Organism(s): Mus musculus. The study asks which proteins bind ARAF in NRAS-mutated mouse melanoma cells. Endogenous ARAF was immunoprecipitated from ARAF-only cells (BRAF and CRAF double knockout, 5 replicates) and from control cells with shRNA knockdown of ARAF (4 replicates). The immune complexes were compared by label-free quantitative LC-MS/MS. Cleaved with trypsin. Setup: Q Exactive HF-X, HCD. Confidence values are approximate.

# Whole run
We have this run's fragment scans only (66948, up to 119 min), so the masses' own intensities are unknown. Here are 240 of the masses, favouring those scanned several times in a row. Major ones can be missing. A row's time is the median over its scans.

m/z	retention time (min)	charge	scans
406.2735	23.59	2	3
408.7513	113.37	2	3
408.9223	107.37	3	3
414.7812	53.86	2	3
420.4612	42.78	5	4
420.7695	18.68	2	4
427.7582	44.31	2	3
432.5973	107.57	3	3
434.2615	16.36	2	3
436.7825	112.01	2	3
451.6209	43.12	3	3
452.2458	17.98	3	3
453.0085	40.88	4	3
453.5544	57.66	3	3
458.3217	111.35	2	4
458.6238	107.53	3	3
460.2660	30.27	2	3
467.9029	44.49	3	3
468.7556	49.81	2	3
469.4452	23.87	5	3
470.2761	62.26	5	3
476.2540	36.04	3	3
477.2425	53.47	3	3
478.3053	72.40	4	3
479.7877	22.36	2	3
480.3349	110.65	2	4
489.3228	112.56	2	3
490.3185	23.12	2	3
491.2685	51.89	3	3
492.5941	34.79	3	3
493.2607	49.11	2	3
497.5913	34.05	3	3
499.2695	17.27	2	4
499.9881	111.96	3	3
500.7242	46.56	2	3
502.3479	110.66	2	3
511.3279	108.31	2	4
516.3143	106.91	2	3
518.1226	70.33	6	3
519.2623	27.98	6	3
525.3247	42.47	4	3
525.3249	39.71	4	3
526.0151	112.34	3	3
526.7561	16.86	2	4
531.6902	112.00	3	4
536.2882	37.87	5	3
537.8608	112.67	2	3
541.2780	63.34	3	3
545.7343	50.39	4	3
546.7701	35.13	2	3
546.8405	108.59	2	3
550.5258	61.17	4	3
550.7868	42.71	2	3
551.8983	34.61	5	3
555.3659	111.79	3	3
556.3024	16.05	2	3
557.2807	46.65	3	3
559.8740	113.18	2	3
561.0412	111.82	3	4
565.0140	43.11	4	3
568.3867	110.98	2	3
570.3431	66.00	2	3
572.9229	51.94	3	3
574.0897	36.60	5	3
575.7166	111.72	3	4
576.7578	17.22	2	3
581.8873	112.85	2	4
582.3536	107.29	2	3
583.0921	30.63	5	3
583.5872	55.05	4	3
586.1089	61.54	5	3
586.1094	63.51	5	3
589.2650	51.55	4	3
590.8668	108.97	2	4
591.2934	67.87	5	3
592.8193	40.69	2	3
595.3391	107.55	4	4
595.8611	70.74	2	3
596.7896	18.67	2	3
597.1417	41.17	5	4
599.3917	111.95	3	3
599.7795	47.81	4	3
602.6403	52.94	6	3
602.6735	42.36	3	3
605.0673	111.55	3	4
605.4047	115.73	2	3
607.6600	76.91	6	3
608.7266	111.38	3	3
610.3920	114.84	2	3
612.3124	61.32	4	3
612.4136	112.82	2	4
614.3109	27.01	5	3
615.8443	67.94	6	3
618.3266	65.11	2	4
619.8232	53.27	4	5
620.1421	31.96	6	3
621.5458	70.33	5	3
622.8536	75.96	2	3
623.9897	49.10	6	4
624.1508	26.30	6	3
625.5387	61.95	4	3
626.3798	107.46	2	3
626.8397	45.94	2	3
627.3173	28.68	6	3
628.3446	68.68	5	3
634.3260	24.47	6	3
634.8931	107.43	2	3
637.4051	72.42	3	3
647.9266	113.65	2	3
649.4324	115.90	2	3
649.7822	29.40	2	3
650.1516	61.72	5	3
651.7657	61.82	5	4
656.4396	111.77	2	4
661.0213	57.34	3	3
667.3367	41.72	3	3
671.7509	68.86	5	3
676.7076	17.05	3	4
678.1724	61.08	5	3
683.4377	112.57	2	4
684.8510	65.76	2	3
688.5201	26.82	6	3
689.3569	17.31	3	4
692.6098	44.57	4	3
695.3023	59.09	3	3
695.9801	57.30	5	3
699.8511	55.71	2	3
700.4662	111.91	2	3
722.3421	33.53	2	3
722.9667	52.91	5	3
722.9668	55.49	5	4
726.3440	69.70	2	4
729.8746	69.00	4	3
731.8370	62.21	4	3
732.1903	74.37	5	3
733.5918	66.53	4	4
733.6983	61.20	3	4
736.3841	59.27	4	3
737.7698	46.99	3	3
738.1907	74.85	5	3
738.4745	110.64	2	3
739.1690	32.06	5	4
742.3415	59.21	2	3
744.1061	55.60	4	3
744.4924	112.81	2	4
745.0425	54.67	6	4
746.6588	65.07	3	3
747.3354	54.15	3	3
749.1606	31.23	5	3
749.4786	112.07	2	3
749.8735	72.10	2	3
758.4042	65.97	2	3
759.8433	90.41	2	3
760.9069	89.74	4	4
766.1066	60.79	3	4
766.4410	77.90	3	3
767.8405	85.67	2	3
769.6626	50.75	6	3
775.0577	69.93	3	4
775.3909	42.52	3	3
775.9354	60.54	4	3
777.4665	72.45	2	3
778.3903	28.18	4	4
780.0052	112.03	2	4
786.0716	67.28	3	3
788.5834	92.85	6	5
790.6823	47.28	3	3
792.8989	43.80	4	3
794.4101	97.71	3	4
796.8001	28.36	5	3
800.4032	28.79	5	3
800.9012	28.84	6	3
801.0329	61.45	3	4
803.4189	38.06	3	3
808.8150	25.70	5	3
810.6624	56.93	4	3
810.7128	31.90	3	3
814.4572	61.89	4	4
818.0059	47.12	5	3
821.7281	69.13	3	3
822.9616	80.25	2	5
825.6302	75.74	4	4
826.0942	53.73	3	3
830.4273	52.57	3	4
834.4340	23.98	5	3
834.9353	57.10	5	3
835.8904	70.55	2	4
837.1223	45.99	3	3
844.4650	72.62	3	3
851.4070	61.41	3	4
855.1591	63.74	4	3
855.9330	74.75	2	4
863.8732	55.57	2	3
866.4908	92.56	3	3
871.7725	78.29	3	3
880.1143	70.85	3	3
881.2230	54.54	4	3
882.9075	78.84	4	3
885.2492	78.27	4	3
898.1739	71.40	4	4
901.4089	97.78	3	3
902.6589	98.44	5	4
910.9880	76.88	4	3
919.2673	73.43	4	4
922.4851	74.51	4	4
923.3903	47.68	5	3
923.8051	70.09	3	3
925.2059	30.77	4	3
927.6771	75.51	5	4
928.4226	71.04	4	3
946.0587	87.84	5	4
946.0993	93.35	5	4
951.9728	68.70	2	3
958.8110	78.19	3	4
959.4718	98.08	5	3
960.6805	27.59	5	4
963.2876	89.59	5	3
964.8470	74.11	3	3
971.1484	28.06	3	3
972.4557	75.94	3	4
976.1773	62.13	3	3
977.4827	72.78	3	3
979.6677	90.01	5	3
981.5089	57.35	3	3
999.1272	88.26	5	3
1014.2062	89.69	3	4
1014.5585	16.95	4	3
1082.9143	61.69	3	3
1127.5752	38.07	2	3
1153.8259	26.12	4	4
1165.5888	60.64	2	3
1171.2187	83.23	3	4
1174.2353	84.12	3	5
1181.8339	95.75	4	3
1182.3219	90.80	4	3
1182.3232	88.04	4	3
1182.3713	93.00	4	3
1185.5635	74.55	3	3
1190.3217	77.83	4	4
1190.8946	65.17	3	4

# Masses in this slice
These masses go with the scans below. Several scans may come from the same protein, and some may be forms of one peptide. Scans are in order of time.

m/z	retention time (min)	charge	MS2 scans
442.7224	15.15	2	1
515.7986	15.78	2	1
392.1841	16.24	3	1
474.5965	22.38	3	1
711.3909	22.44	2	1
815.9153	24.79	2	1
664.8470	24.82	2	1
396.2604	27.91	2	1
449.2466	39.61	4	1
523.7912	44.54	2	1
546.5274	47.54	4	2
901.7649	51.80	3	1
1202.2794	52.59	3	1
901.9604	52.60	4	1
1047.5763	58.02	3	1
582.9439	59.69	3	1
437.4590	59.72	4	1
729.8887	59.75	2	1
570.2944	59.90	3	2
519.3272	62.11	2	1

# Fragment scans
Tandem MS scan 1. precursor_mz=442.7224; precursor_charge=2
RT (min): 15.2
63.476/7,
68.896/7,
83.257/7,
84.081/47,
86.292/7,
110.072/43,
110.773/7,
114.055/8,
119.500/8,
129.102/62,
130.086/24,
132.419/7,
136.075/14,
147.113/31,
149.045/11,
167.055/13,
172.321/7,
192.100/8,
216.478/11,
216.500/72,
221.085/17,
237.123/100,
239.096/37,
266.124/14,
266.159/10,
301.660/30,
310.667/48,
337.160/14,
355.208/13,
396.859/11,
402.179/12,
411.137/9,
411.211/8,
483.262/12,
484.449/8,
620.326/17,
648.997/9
Peak labels: 147.11 [y1 +K], 355.21 [y3 +AH], 483.26 [y4 +Q], 620.33 [y5 +H], 310.67 [y5^2], 402.18 [b3 +TYH], 129.10 [y1-H2O], 130.09 [y1-NH3], 266.16 [y2-H2O], 237.12 [a2], 266.12 [internal HQ], 337.16 [internal HQA], 84.08 [imm. K-NH3], 110.07 [imm. H], 136.08 [imm. Y]
Candidate: TYHQAHK (90%)
Protein: Thymocyte nuclear protein 1 (Thyn1, Q91YJ3)

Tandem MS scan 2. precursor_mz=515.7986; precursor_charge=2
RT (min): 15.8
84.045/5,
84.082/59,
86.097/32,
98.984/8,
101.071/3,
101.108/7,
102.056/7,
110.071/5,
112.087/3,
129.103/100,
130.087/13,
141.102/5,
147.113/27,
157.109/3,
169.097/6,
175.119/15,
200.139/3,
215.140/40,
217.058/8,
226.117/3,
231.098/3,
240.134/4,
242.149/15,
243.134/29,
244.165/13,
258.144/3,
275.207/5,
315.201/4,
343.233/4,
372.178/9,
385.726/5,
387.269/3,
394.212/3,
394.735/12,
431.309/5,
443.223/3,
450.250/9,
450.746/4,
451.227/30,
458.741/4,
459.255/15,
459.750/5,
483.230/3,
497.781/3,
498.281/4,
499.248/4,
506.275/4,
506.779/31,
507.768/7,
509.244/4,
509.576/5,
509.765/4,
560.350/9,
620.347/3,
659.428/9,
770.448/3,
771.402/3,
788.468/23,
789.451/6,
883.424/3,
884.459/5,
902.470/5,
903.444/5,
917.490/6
Peak labels: 147.11 [y1 +K], 275.21 [y2 +K], 431.31 [y3 +R], 560.35 [y4 +E], 659.43 [y5 +V], 788.47 [y6 +E], 394.74 [y6^2], 917.49 [y7 +E], 459.26 [y7^2], 243.13 [b2 +LE], 372.18 [b3 +E], 129.10 [y1-H2O], 130.09 [y1-NH3], 770.45 [y6-H2O], 385.73 [y6-H2O^2], 450.25 [y7-H2O^2], 450.75 [y7-NH3^2], 215.14 [a2], 84.05 [imm. E-H2O], 84.08 [imm. K-NH3], 86.10 [imm. L/I], 101.11 [imm. K], 102.06 [imm. E], 112.09 [imm. R-NH3]
Candidate: LEEVERKK (99%)
Protein: Eukaryotic translation initiation factor 3 subunit A (Eif3a, P23116)

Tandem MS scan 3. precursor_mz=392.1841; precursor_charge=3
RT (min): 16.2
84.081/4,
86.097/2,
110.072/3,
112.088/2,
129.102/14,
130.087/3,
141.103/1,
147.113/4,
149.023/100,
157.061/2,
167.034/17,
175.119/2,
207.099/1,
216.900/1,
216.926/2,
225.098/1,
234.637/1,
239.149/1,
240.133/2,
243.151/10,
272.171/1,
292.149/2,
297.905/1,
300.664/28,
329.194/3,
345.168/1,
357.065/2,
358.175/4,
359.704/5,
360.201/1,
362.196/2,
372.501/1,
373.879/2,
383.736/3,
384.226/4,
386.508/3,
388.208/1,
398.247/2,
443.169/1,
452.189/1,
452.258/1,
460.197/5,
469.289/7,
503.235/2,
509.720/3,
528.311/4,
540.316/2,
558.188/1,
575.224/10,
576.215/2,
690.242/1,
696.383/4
Peak labels: 175.12 [y1 +R], 272.17 [y2 +P], 329.19 [y3 +G], 243.15 [y4^2 +R], 300.66 [y5^2 +D], 358.18 [y6^2 +D], 509.72 [y9^2 +GMD], 345.17 [b3 +RGM], 460.20 [b4 +D], 575.22 [b5 +D], 690.24 [b6 +D], 452.19 [b8^2 +RG], 234.64 [y4-NH3^2], 292.15 [y5-NH3^2], 443.17 [b4-NH3], 386.51 [precursor-NH3^3], 112.09 [imm. R-NH3]
Candidate: RGMDDDRGPR (99%)
Protein: Eukaryotic translation initiation factor 3 subunit A (Eif3a, P23116)

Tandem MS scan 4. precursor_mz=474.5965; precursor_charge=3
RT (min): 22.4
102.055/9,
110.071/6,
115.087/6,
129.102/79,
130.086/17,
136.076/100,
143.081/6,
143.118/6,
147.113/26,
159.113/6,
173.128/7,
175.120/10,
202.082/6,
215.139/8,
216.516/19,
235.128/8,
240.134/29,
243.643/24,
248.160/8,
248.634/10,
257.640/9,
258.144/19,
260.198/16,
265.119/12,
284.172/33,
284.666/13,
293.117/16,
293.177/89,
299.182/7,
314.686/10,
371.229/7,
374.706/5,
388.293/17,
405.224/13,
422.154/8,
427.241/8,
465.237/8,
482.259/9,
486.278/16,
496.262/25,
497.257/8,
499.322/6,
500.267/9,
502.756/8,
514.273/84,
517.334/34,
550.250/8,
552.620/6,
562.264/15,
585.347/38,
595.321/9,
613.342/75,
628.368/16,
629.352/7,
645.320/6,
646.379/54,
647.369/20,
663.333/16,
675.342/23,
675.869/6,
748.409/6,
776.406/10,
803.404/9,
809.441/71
Peak labels: 147.11 [y1 +K], 260.20 [y2 +L], 388.29 [y3 +K], 517.33 [y4 +E], 646.38 [y5 +E], 809.44 [y6 +Y], 405.22 [y6^2], 675.87 [y11^2], 143.08 [b2 +AA], 299.18 [b3 +R], 427.24 [b4 +Q], 514.27 [b5 +S], 257.64 [b5^2], 613.34 [b6 +V], 776.41 [b7 +Y], 129.10 [y1-H2O], 130.09 [y1-NH3], 499.32 [y4-H2O], 628.37 [y5-H2O], 629.35 [y5-NH3], 314.69 [y5-H2O^2], 496.26 [b5-H2O], 248.63 [b5-H2O^2], 115.09 [a2], 486.28 [a5], 585.35 [a6], 748.41 [a7], 240.13 [internal EK-H2O], 258.14 [internal EK], 371.23 [internal EKL], 422.15 [internal YEE], 550.25 [internal YEEK], 102.06 [imm. E], 136.08 [imm. Y]
Candidate: AARQSVYEEKLK (99%)
Protein: Eukaryotic translation initiation factor 3 subunit A (Eif3a, P23116)

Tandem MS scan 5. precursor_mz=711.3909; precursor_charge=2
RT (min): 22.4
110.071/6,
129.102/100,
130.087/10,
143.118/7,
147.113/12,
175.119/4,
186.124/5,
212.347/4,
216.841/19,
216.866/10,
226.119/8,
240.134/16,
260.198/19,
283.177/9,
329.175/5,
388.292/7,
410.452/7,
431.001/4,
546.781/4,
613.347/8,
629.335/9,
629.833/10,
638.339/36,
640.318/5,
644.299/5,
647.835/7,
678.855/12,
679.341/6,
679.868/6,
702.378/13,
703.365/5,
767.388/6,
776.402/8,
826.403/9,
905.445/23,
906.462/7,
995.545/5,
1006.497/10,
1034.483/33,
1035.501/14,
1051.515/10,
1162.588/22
The same neutral mass as scan 4, at another charge and at about the same time. The peaks in common include scan 4's b6, b7, y1, y2 and y3.
Peak labels: 147.11 [y1 +K], 260.20 [y2 +L], 388.29 [y3 +K], 995.55 [y8], 613.35 [b6], 776.40 [b7 +Y], 905.45 [b8 +E], 1034.48 [b9 +E], 1162.59 [b10 +K], 638.34 [b11^2 +L], 129.10 [y1-H2O], 130.09 [y1-NH3], 629.34 [b11-H2O^2], 629.83 [b11-NH3^2], 1006.50 [a9], 702.38 [precursor-H2O^2]
Candidate: AARQSVYEEKLK (99%)
Protein: Eukaryotic translation initiation factor 3 subunit A (Eif3a, P23116)

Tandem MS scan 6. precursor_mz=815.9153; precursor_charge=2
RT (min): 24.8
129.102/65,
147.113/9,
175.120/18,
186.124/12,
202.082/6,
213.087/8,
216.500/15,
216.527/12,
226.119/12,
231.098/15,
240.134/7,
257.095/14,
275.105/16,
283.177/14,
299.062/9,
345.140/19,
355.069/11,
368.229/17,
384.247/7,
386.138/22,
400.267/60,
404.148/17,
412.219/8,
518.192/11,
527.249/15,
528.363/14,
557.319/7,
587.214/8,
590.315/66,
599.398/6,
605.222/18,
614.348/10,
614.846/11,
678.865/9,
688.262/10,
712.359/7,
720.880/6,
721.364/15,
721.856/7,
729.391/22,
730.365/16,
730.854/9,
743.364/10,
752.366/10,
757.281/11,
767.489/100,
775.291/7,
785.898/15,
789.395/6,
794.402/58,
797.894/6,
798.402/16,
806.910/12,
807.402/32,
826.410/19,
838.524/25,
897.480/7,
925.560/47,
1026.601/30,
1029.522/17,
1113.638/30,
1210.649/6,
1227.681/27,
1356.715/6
Peak labels: 175.12 [y1 +R], 400.27 [y3 +PK], 528.36 [y4 +K], 599.40 [y5 +A], 767.49 [y7 +PA], 384.25 [y7^2], 838.52 [y8 +A], 925.56 [y9 +S], 1026.60 [y10 +T], 1113.64 [y11 +S], 557.32 [y11^2], 1227.68 [y12 +N], 614.35 [y12^2], 1356.72 [y13 +E], 678.87 [y13^2], 729.39 [y14^2 +T], 275.11 [b2 +[Acetyl]-MT], 404.15 [b3 +E], 518.19 [b4 +N], 605.22 [b5 +S], 1210.65 [y12-NH3], 720.88 [y14-NH3^2], 257.10 [b2-H2O], 386.14 [b3-H2O], 587.21 [b5-H2O], 688.26 [b6-H2O], 775.29 [b7-H2O], 806.91 [precursor-H2O^2], 807.40 [precursor-NH3^2], 202.08 [internal NS], 213.09 [internal TE-H2O], 231.10 [internal TE], 240.13 [internal APA], 345.14 [internal TEN], 368.23 [internal PAAK], 614.85 [y12^2+i]
Candidate: [Acetyl]-MTENSTSAPAAKPKR (99%)
Protein: Histone H1.0 (H1-0, P10922)

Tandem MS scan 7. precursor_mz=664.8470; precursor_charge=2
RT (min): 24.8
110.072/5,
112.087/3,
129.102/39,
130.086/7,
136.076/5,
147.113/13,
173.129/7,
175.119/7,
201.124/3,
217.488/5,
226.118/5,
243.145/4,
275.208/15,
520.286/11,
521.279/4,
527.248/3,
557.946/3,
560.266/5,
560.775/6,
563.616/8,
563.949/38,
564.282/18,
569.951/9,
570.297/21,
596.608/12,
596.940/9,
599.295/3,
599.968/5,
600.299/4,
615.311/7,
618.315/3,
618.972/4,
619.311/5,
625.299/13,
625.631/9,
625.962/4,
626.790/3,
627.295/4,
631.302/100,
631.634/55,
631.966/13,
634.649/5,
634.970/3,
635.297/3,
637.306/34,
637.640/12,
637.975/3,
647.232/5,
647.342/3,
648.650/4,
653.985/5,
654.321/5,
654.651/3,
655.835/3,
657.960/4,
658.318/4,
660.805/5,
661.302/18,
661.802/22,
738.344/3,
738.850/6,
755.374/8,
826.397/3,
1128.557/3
Peak labels: 147.11 [y1 +K], 658.32 [y5], 755.37 [y6 +P], 521.28 [y9^2 +GTK], 1128.56 [y10 +S], 615.31 [y11^2 +T], 201.12 [b2 +VT], 129.10 [y1-H2O], 130.09 [y1-NH3], 527.25 [y4-NH3], 738.34 [y6-NH3], 173.13 [a2], 655.84 [precursor-H2O^2], 136.08 [imm. Y]
Candidate: VTSGTKPNSFYK (90%)
Protein: Serine/threonine-protein kinase WNK4 (Wnk4, Q80UE6)

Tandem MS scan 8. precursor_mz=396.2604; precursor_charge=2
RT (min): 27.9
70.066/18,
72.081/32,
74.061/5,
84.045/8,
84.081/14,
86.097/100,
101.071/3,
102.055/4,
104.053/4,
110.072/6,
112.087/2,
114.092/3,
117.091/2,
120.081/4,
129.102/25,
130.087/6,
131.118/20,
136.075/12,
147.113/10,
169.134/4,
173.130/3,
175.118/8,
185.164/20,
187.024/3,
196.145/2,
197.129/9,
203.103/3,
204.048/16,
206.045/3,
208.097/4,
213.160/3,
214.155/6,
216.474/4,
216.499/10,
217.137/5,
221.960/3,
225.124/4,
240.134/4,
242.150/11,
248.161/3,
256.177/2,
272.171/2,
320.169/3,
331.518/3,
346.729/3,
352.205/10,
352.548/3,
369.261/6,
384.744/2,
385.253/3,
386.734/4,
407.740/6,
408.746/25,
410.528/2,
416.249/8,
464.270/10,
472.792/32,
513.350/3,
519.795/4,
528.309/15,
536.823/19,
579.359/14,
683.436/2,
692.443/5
Peak labels: 175.12 [y1 +R], 272.17 [y2 +P], 385.25 [y3 +I], 692.44 [y6 +PIP], 346.73 [y6^2], 197.13 [b2 +VP], 169.13 [a2], 70.07 [imm. P], 72.08 [imm. V], 86.10 [imm. L/I], 112.09 [imm. R-NH3]
Candidate: VPIPIPR (55%); alternatively another sequence or form (45%)
Protein: Cytochrome P450 4A12A (Cyp4a12a, Q91WL5) (or a close relative), if the peptide is right

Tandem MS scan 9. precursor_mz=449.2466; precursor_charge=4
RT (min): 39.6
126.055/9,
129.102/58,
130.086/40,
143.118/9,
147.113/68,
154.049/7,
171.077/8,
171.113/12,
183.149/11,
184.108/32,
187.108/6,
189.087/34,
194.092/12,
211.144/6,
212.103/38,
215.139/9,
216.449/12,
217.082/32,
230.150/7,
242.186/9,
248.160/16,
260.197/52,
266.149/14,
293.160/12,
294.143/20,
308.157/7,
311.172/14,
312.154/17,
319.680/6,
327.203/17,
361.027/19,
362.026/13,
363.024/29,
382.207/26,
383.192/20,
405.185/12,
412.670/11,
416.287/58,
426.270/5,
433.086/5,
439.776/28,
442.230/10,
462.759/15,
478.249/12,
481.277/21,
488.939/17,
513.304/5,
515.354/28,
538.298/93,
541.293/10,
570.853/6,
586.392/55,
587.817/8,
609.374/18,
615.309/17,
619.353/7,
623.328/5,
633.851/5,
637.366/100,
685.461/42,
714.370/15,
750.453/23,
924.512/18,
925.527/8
Peak labels: 147.11 [y1 +K], 248.16 [y2 +T], 478.25 [y4 +TE], 615.31 [y5 +H], 308.16 [y5^2], 714.37 [y6 +V], 924.51 [y8 +PI], 462.76 [y8^2], 633.85 [y11^2 +KDV], 488.94 [y13^3 +PT], 217.08 [b2 +SE], 129.10 [y1-H2O], 130.09 [y1-NH3], 230.15 [y2-H2O], 312.15 [b3-H2O], 319.68 [b6-H2O^2], 189.09 [a2], 327.20 [internal PTK], 442.23 [internal PTKD], 541.29 [internal PTKDV]
Candidate: SEIPTKDVPIVHTETK (99%)
Protein: Protein 4.1 (Epb41, P48193)

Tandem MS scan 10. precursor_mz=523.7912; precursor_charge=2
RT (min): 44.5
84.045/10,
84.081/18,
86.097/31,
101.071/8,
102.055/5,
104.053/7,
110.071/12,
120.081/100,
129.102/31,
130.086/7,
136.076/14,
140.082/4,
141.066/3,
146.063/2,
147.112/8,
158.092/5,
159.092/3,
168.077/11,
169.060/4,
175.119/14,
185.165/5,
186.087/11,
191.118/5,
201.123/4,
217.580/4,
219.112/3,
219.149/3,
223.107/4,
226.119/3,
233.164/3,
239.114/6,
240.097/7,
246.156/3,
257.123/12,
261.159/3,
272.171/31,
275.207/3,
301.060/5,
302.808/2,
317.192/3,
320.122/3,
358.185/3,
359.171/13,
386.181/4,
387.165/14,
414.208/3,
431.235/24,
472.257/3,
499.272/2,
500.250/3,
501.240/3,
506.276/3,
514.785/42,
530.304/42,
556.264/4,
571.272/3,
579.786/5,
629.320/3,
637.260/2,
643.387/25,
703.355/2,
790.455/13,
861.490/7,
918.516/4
Peak labels: 175.12 [y1 +R], 246.16 [y2 +A], 317.19 [y3 +A], 431.24 [y4 +N], 530.30 [y5 +V], 643.39 [y6 +L], 790.46 [y7 +F], 861.49 [y8 +A], 918.52 [y9 +G], 186.09 [b2 +QG], 257.12 [b3 +A], 414.21 [y4-NH3], 168.08 [b2-H2O], 169.06 [b2-NH3], 239.11 [b3-H2O], 240.10 [b3-NH3], 386.18 [b4-H2O], 387.17 [b4-NH3], 500.25 [b5-NH3], 101.07 [a1], 158.09 [a2], 514.79 [precursor-H2O^2], 191.12 [internal AF-CO], 219.11 [internal AF], 233.16 [internal FL-CO], 261.16 [internal FL], 84.05 [imm. Q-NH3], 86.10 [imm. L/I], 120.08 [imm. F]
Candidate: QGAFLVNAAR (99%)
Protein: C-terminal-binding protein 2 (Ctbp2, P56546)

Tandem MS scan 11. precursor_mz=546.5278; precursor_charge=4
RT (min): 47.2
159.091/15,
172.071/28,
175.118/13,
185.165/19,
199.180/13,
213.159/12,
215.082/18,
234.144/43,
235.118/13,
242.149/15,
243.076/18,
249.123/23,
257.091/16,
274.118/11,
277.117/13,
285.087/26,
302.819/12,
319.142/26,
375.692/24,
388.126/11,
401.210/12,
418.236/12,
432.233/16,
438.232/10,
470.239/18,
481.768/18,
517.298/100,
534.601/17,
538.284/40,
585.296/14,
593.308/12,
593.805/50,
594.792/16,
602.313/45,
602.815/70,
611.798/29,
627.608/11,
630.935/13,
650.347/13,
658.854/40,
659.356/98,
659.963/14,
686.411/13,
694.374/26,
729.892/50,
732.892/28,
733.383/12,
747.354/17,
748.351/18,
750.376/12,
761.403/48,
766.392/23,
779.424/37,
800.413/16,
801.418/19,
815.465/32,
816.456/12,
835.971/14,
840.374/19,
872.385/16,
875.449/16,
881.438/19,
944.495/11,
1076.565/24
Peak labels: 175.12 [y1 +R], 538.28 [y10^2], 602.31 [y11^2 +Q], 658.85 [y12^2 +I], 694.37 [y13^2 +A], 729.89 [y14^2 +A], 779.42 [y15^2 +V], 835.97 [y16^2 +I], 593.31 [b16^3], 593.81 [y11-NH3^2], 650.35 [y12-NH3^2], 242.15 [internal VAA]
Candidate: YSDM[Oxidation]IVAAIQAEKNRAGSSR (90%)
Protein: Histone H1.0 (H1-0, P10922)
Further peaks fit a co-eluting peptide: NGFIQSLKDDPSVSK (3+), giving 172.07 [b2], 234.14 [y2], 319.14 [b3], 517.30 [y5], 747.35 [y7], 875.45 [y8]

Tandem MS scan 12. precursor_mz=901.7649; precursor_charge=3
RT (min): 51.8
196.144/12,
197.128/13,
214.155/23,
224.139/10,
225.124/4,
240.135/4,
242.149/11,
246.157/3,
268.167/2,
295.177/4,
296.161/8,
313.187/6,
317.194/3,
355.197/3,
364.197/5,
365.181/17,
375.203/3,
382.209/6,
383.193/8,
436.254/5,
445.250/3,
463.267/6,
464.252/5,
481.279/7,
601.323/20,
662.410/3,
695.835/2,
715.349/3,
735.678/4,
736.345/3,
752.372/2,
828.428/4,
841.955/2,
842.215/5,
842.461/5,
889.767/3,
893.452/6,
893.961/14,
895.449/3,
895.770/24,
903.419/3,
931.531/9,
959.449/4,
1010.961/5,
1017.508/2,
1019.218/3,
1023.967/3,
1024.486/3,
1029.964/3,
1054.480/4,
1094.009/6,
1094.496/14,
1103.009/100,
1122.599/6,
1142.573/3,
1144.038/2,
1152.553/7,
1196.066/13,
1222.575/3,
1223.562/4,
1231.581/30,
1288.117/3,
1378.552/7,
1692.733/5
Peak labels: -
Candidate: no confident match

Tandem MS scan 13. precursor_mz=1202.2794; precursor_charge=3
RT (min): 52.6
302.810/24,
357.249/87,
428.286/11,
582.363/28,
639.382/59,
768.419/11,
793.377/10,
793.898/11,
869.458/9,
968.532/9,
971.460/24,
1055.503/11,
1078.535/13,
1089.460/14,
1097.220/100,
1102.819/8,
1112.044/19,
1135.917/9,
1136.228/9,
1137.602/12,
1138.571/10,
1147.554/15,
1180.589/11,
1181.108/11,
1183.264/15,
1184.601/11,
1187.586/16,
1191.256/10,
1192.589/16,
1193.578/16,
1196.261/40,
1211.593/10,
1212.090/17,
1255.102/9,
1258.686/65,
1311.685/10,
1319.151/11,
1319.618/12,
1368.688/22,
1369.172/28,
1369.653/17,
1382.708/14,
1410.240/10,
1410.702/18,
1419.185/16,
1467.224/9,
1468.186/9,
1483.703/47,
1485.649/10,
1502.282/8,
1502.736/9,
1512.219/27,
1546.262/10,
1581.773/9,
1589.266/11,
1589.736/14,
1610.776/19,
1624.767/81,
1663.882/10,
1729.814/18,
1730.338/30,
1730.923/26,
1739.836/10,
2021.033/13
Peak labels: 357.25 [y3 +PIK], 428.29 [y4 +A], 582.36 [y6 +PG], 639.38 [y7 +G], 768.42 [y8 +E], 869.46 [y9 +T], 968.53 [y10 +V], 1311.69 [y13 +QSQ], 1382.71 [y14 +A], 1663.88 [y17 +PAI], 1258.69 [y25^2], 1410.24 [y28^2 +STD], 1097.22 [y34^3], 1089.46 [b12], 793.38 [b16^2], 971.46 [b20^2], 1055.50 [b22^2 +PA], 1112.04 [b23^2 +I], 1147.55 [b24^2 +A], 1211.59 [b25^2 +Q], 1255.10 [b26^2 +S], 1319.15 [b27^2 +Q], 1368.69 [b28^2 +V], 1419.19 [b29^2 +T], 1483.70 [b30^2 +E], 1512.22 [b31^2 +G], 1589.27 [b33^2 +PG], 1624.77 [b34^2 +A], 1729.81 [b36^2 +PI], 1138.57 [b24-H2O^2], 1410.70 [b29-NH3^2], 1196.26 [precursor-H2O^3], 1212.09 [b25^2+i]
Candidate: SLDGAAAAESTDRSPRPTSAPAIAQSQVTEGPGAPIK (90%)
Protein: Protein 4.1 (Epb41, P48193)

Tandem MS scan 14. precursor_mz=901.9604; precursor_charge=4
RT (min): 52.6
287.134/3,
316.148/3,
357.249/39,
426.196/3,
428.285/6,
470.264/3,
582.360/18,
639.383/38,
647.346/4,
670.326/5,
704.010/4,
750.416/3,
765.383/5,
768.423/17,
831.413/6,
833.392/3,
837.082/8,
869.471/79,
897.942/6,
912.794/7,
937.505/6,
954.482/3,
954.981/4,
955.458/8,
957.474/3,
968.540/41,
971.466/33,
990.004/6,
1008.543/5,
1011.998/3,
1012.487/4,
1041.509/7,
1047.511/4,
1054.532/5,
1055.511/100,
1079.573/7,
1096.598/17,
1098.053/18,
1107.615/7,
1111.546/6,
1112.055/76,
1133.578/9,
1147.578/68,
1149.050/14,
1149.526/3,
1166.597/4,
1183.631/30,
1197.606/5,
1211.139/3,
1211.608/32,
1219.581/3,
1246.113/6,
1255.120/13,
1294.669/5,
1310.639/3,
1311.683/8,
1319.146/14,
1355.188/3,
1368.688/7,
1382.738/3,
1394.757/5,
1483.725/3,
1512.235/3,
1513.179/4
Same neutral mass as scan 13, in a different charge state and at about the same time. Recurring here: that scan's y4, y6, y7, y8, y9, y10, y13 and y14.
Peak labels: 357.25 [y3 +PIK], 428.29 [y4 +A], 582.36 [y6 +PG], 639.38 [y7 +G], 768.42 [y8 +E], 869.47 [y9 +T], 968.54 [y10 +V], 1096.60 [y11 +Q], 1183.63 [y12 +S], 1311.68 [y13 +Q], 1382.74 [y14 +A], 316.15 [b3 +SLD], 971.47 [b20^2], 1055.51 [b22^2 +PA], 704.01 [b22^3], 1112.06 [b23^2 +I], 1147.58 [b24^2 +A], 765.38 [b24^3], 1211.61 [b25^2 +Q], 1255.12 [b26^2 +S], 837.08 [b26^3], 1319.15 [b27^2 +Q], 1368.69 [b28^2 +V], 912.79 [b28^3], 1483.73 [b30^2 +TE], 1512.24 [b31^2 +G], 750.42 [y8-H2O], 1079.57 [y11-NH3], 1166.60 [y12-NH3], 1294.67 [y13-NH3], 647.35 [y13-H2O^2], 426.20 [b5-H2O], 833.39 [b17-NH3^2], 1246.11 [b26-H2O^2], 1310.64 [b27-NH3^2], 287.13 [internal AQS]
Candidate: SLDGAAAAESTDRSPRPTSAPAIAQSQVTEGPGAPIK (90%)
Protein: Protein 4.1 (Epb41, P48193)

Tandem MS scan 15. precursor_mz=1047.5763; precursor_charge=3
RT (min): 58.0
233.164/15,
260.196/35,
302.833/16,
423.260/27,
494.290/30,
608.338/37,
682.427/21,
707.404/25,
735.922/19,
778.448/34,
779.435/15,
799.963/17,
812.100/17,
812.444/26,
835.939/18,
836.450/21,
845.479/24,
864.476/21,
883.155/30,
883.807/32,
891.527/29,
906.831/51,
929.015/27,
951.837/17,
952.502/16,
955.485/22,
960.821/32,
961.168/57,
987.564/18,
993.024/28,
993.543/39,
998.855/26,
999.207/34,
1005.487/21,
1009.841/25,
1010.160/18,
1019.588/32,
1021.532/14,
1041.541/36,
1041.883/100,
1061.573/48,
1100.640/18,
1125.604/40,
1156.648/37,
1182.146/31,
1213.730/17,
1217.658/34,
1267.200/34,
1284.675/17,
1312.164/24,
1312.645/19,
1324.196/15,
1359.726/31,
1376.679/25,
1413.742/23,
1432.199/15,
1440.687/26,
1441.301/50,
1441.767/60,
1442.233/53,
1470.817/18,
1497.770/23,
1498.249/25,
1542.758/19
Peak labels: 260.20 [y2 +LK], 423.26 [y3 +Y], 494.29 [y4 +A], 608.34 [y5 +N], 707.40 [y6 +V], 778.45 [y7 +A], 891.53 [y8 +L], 1019.59 [y9 +Q], 1156.65 [y10 +H], 1413.74 [y12 +EQ], 835.94 [y14^2 +KE], 682.43 [b6], 987.56 [b9 +PAH], 1100.64 [b10 +I], 1213.73 [b11 +L], 1470.82 [b13 +QE], 735.92 [b13^2], 799.96 [b14^2 +K], 929.02 [b16^2 +EE], 1061.57 [b18^2 +QH], 1125.60 [b19^2 +Q], 1182.15 [b20^2 +L], 1217.66 [b21^2 +A], 1267.20 [b22^2 +V], 1324.20 [b23^2 +N], 1359.73 [b24^2 +A], 955.49 [y16-H2O^2], 1041.88 [precursor-NH3^3]
Candidate: ALEVIRPAHILQEKEEQHQLAVNAYLK (99%)
Protein: Eukaryotic translation initiation factor 3 subunit A (Eif3a, P23116)

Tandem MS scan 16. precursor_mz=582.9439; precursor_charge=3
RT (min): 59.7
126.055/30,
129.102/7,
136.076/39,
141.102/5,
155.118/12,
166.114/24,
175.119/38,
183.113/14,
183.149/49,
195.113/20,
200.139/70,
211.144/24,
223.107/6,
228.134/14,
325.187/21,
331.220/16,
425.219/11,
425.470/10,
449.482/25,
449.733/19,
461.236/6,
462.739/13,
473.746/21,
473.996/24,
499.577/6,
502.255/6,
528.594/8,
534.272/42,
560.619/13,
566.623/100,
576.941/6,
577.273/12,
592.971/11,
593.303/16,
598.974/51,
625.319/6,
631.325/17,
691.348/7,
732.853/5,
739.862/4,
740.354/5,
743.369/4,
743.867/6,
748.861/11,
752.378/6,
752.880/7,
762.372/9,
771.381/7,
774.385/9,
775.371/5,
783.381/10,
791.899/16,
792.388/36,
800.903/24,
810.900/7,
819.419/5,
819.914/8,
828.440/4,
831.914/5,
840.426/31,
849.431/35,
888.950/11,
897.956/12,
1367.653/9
Peak labels: 175.12 [y1 +R], 691.35 [y12^2], 461.24 [y12^3], 748.86 [y13^2 +D], 499.58 [y13^3], 792.39 [y14^2 +S], 739.86 [y13-H2O^2], 740.35 [y13-NH3^2], 783.38 [y14-H2O^2], 223.11 [a2], 576.94 [precursor-H2O^3], 577.27 [precursor-NH3^3], 136.08 [imm. Y]
Candidate: YSDMIVAAIQAEKNR plus a calcium ion in place of two protons (+37.947 Da), site not determined (25%); alternatively another sequence or form (75%)
Protein: Histone H1.0 (H1-0, P10922), if the peptide is right

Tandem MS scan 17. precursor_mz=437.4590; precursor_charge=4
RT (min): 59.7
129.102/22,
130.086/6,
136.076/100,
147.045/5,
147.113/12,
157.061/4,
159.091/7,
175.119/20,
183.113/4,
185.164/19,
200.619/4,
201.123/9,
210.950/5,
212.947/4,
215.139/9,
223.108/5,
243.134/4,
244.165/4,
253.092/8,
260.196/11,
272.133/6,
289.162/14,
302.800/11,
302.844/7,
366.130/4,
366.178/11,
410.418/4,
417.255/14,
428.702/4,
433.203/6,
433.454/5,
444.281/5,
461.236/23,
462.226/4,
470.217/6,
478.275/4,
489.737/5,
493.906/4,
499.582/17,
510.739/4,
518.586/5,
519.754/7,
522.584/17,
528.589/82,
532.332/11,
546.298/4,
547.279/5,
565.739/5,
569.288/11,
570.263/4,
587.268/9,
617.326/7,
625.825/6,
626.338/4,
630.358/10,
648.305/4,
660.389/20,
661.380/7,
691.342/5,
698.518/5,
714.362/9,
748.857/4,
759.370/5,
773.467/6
Peak labels: -
Candidate: no confident match

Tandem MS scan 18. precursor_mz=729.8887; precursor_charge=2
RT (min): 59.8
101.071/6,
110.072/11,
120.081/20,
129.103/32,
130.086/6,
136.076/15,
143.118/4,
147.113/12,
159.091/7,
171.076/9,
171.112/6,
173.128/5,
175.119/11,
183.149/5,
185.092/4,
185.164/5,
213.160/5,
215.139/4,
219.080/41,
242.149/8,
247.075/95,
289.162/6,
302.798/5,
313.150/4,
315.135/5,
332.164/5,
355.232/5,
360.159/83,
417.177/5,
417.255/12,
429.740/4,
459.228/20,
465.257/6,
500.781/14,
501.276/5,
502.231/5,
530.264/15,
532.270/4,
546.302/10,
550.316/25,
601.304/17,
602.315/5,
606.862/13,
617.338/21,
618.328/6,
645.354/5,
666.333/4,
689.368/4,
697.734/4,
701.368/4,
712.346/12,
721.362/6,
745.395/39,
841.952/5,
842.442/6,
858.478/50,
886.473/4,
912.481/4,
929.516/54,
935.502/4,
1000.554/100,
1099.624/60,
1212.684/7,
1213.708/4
Peak labels: 175.12 [y1 +R], 289.16 [y2 +N], 417.26 [y3 +K], 546.30 [y4 +E], 617.34 [y5 +A], 745.40 [y6 +Q], 858.48 [y7 +I], 429.74 [y7^2], 929.52 [y8 +A], 465.26 [y8^2], 1000.55 [y9 +A], 500.78 [y9^2], 1099.62 [y10 +V], 550.32 [y10^2], 606.86 [y11^2 +I], 247.08 [b2 +DM], 360.16 [b3 +I], 459.23 [b4 +V], 530.26 [b5 +A], 601.30 [b6 +A], 842.44 [b8 +IQ], 912.48 [y8-NH3], 219.08 [a2], 332.16 [a3], 143.12 [internal VA-CO], 171.11 [internal VA], 185.16 [internal IV-CO], 213.16 [internal IV], 242.15 [internal IQ], 355.23 [internal IVAA], 101.07 [imm. Q]
Candidate: DMIVAAIQAEKNR (99%)
Protein: Histone H1.0 (H1-0, P10922)

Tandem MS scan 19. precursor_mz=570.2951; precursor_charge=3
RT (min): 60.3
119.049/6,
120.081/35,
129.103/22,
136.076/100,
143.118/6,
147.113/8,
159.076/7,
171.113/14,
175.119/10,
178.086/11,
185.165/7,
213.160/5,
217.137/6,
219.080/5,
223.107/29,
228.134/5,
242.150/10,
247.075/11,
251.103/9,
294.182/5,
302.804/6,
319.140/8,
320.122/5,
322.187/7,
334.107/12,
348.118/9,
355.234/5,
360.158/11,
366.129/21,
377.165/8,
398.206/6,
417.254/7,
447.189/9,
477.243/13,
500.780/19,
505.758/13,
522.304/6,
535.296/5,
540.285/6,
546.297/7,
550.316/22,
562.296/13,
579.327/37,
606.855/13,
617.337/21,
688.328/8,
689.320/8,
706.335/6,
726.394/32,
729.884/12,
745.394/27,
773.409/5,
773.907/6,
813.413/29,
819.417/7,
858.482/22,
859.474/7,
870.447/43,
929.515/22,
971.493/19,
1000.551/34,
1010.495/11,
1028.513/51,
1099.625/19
Relative to scan 18, the neutral mass is about 250.10 Da heavier. Recurring here: that scan's y6, y7, y8, y9, y9^2, y10, y10^2 and y11^2.
Peak labels: 175.12 [y1 +R], 417.25 [y3 +KN], 546.30 [y4 +E], 617.34 [y5 +A], 745.39 [y6 +Q], 858.48 [y7 +I], 929.52 [y8 +A], 1000.55 [y9 +A], 500.78 [y9^2], 1099.63 [y10 +V], 550.32 [y10^2], 606.86 [y11^2 +I], 729.88 [y13^2 +DM], 773.41 [y14^2 +S], 251.10 [b2 +YS], 366.13 [b3 +D], 348.12 [b3-H2O], 223.11 [a2], 143.12 [internal VA-CO], 171.11 [internal VA], 185.17 [internal IV-CO], 213.16 [internal IV], 219.08 [internal DM-CO], 242.15 [internal IQ], 247.08 [internal DM], 334.11 [internal SDM], 355.23 [internal IVAA], 360.16 [internal DMI], 447.19 [internal SDMI], 136.08 [imm. Y], 773.91 [y14^2+i]
Candidate: YSDMIVAAIQAEKNR (99%)
Protein: Histone H1.0 (H1-0, P10922)

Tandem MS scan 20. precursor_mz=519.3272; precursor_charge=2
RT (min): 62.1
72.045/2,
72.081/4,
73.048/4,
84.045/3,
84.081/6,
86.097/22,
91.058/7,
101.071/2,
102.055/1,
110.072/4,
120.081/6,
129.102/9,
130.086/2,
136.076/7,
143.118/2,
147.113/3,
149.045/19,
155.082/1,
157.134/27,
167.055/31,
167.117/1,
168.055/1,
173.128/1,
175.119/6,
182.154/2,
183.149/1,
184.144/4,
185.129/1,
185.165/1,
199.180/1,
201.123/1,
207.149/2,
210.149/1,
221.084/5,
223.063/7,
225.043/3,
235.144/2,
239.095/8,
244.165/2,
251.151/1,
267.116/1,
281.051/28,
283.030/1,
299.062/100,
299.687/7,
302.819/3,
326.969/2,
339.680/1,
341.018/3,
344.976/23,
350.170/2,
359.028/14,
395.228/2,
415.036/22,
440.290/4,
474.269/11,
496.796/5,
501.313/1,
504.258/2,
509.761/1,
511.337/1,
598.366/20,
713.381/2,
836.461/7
Peak labels: 147.11 [y1 +K], 511.34 [y4 +HKV], 185.13 [b2 +AL], 129.10 [y1-H2O], 130.09 [y1-NH3], 167.12 [b2-H2O], 157.13 [a2], 72.08 [imm. V], 84.08 [imm. K-NH3], 86.10 [imm. L/I], 110.07 [imm. H]
Candidate: ALVDKHKVK (85%); alternatively another sequence or form (15%)
Protein: C-terminal-binding protein 2 (Ctbp2, P56546)

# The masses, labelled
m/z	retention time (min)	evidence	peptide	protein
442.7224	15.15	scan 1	TYHQAHK	Thyn1
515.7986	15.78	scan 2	LEEVERKK	Eif3a
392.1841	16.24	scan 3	RGMDDDRGPR	Eif3a
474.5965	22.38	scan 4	AARQSVYEEKLK	Eif3a
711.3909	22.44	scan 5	AARQSVYEEKLK	Eif3a
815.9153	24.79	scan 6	[Acetyl]-MTENSTSAPAAKPKR	H1-0
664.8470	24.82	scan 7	VTSGTKPNSFYK	Wnk4
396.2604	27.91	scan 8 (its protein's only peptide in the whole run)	VPIPIPR (uncertain)	Cyp4a12a (or a close relative), if the peptide is right (rests on one peptide)
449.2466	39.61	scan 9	SEIPTKDVPIVHTETK	Epb41
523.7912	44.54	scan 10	QGAFLVNAAR	Ctbp2
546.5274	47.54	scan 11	YSDM[Oxidation]IVAAIQAEKNRAGSSR	H1-0
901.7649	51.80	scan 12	unknown	-
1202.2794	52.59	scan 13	SLDGAAAAESTDRSPRPTSAPAIAQSQVTEGPGAPIK	Epb41
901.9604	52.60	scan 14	SLDGAAAAESTDRSPRPTSAPAIAQSQVTEGPGAPIK	Epb41
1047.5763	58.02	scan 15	ALEVIRPAHILQEKEEQHQLAVNAYLK	Eif3a
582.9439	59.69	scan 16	YSDMIVAAIQAEKNR + a calcium ion in place of two protons (+37.947 Da) (site open) (only a guess)	H1-0, if the peptide is right
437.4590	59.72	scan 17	unknown	-
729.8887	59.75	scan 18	DMIVAAIQAEKNR	H1-0
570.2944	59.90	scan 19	YSDMIVAAIQAEKNR	H1-0
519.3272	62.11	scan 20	ALVDKHKVK	Ctbp2

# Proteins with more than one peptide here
- Scans 2, 3, 4, 5 and 15: 4 peptides of Eukaryotic translation initiation factor 3 subunit A (Eif3a, P23116). These scans cover residues 533-559, 766-777, 851-858 and 1040-1049 of its 1344 residues.
- Scans 6, 11, 18 and 19: 4 peptides of Histone H1.0 (H1-0, P10922). These scans cover residues 1-15 and 28-47 of its 194 residues. Scan 16 may belong here too.
- Scans 9, 13 and 14: 2 peptides of Protein 4.1 (Epb41, P48193). These scans cover residues 543-579 and 742-757 of its 858 residues.
- Scans 10 and 20: 2 peptides of C-terminal-binding protein 2 (Ctbp2, P56546). These scans cover residues 2-10 and 263-272 of its 445 residues.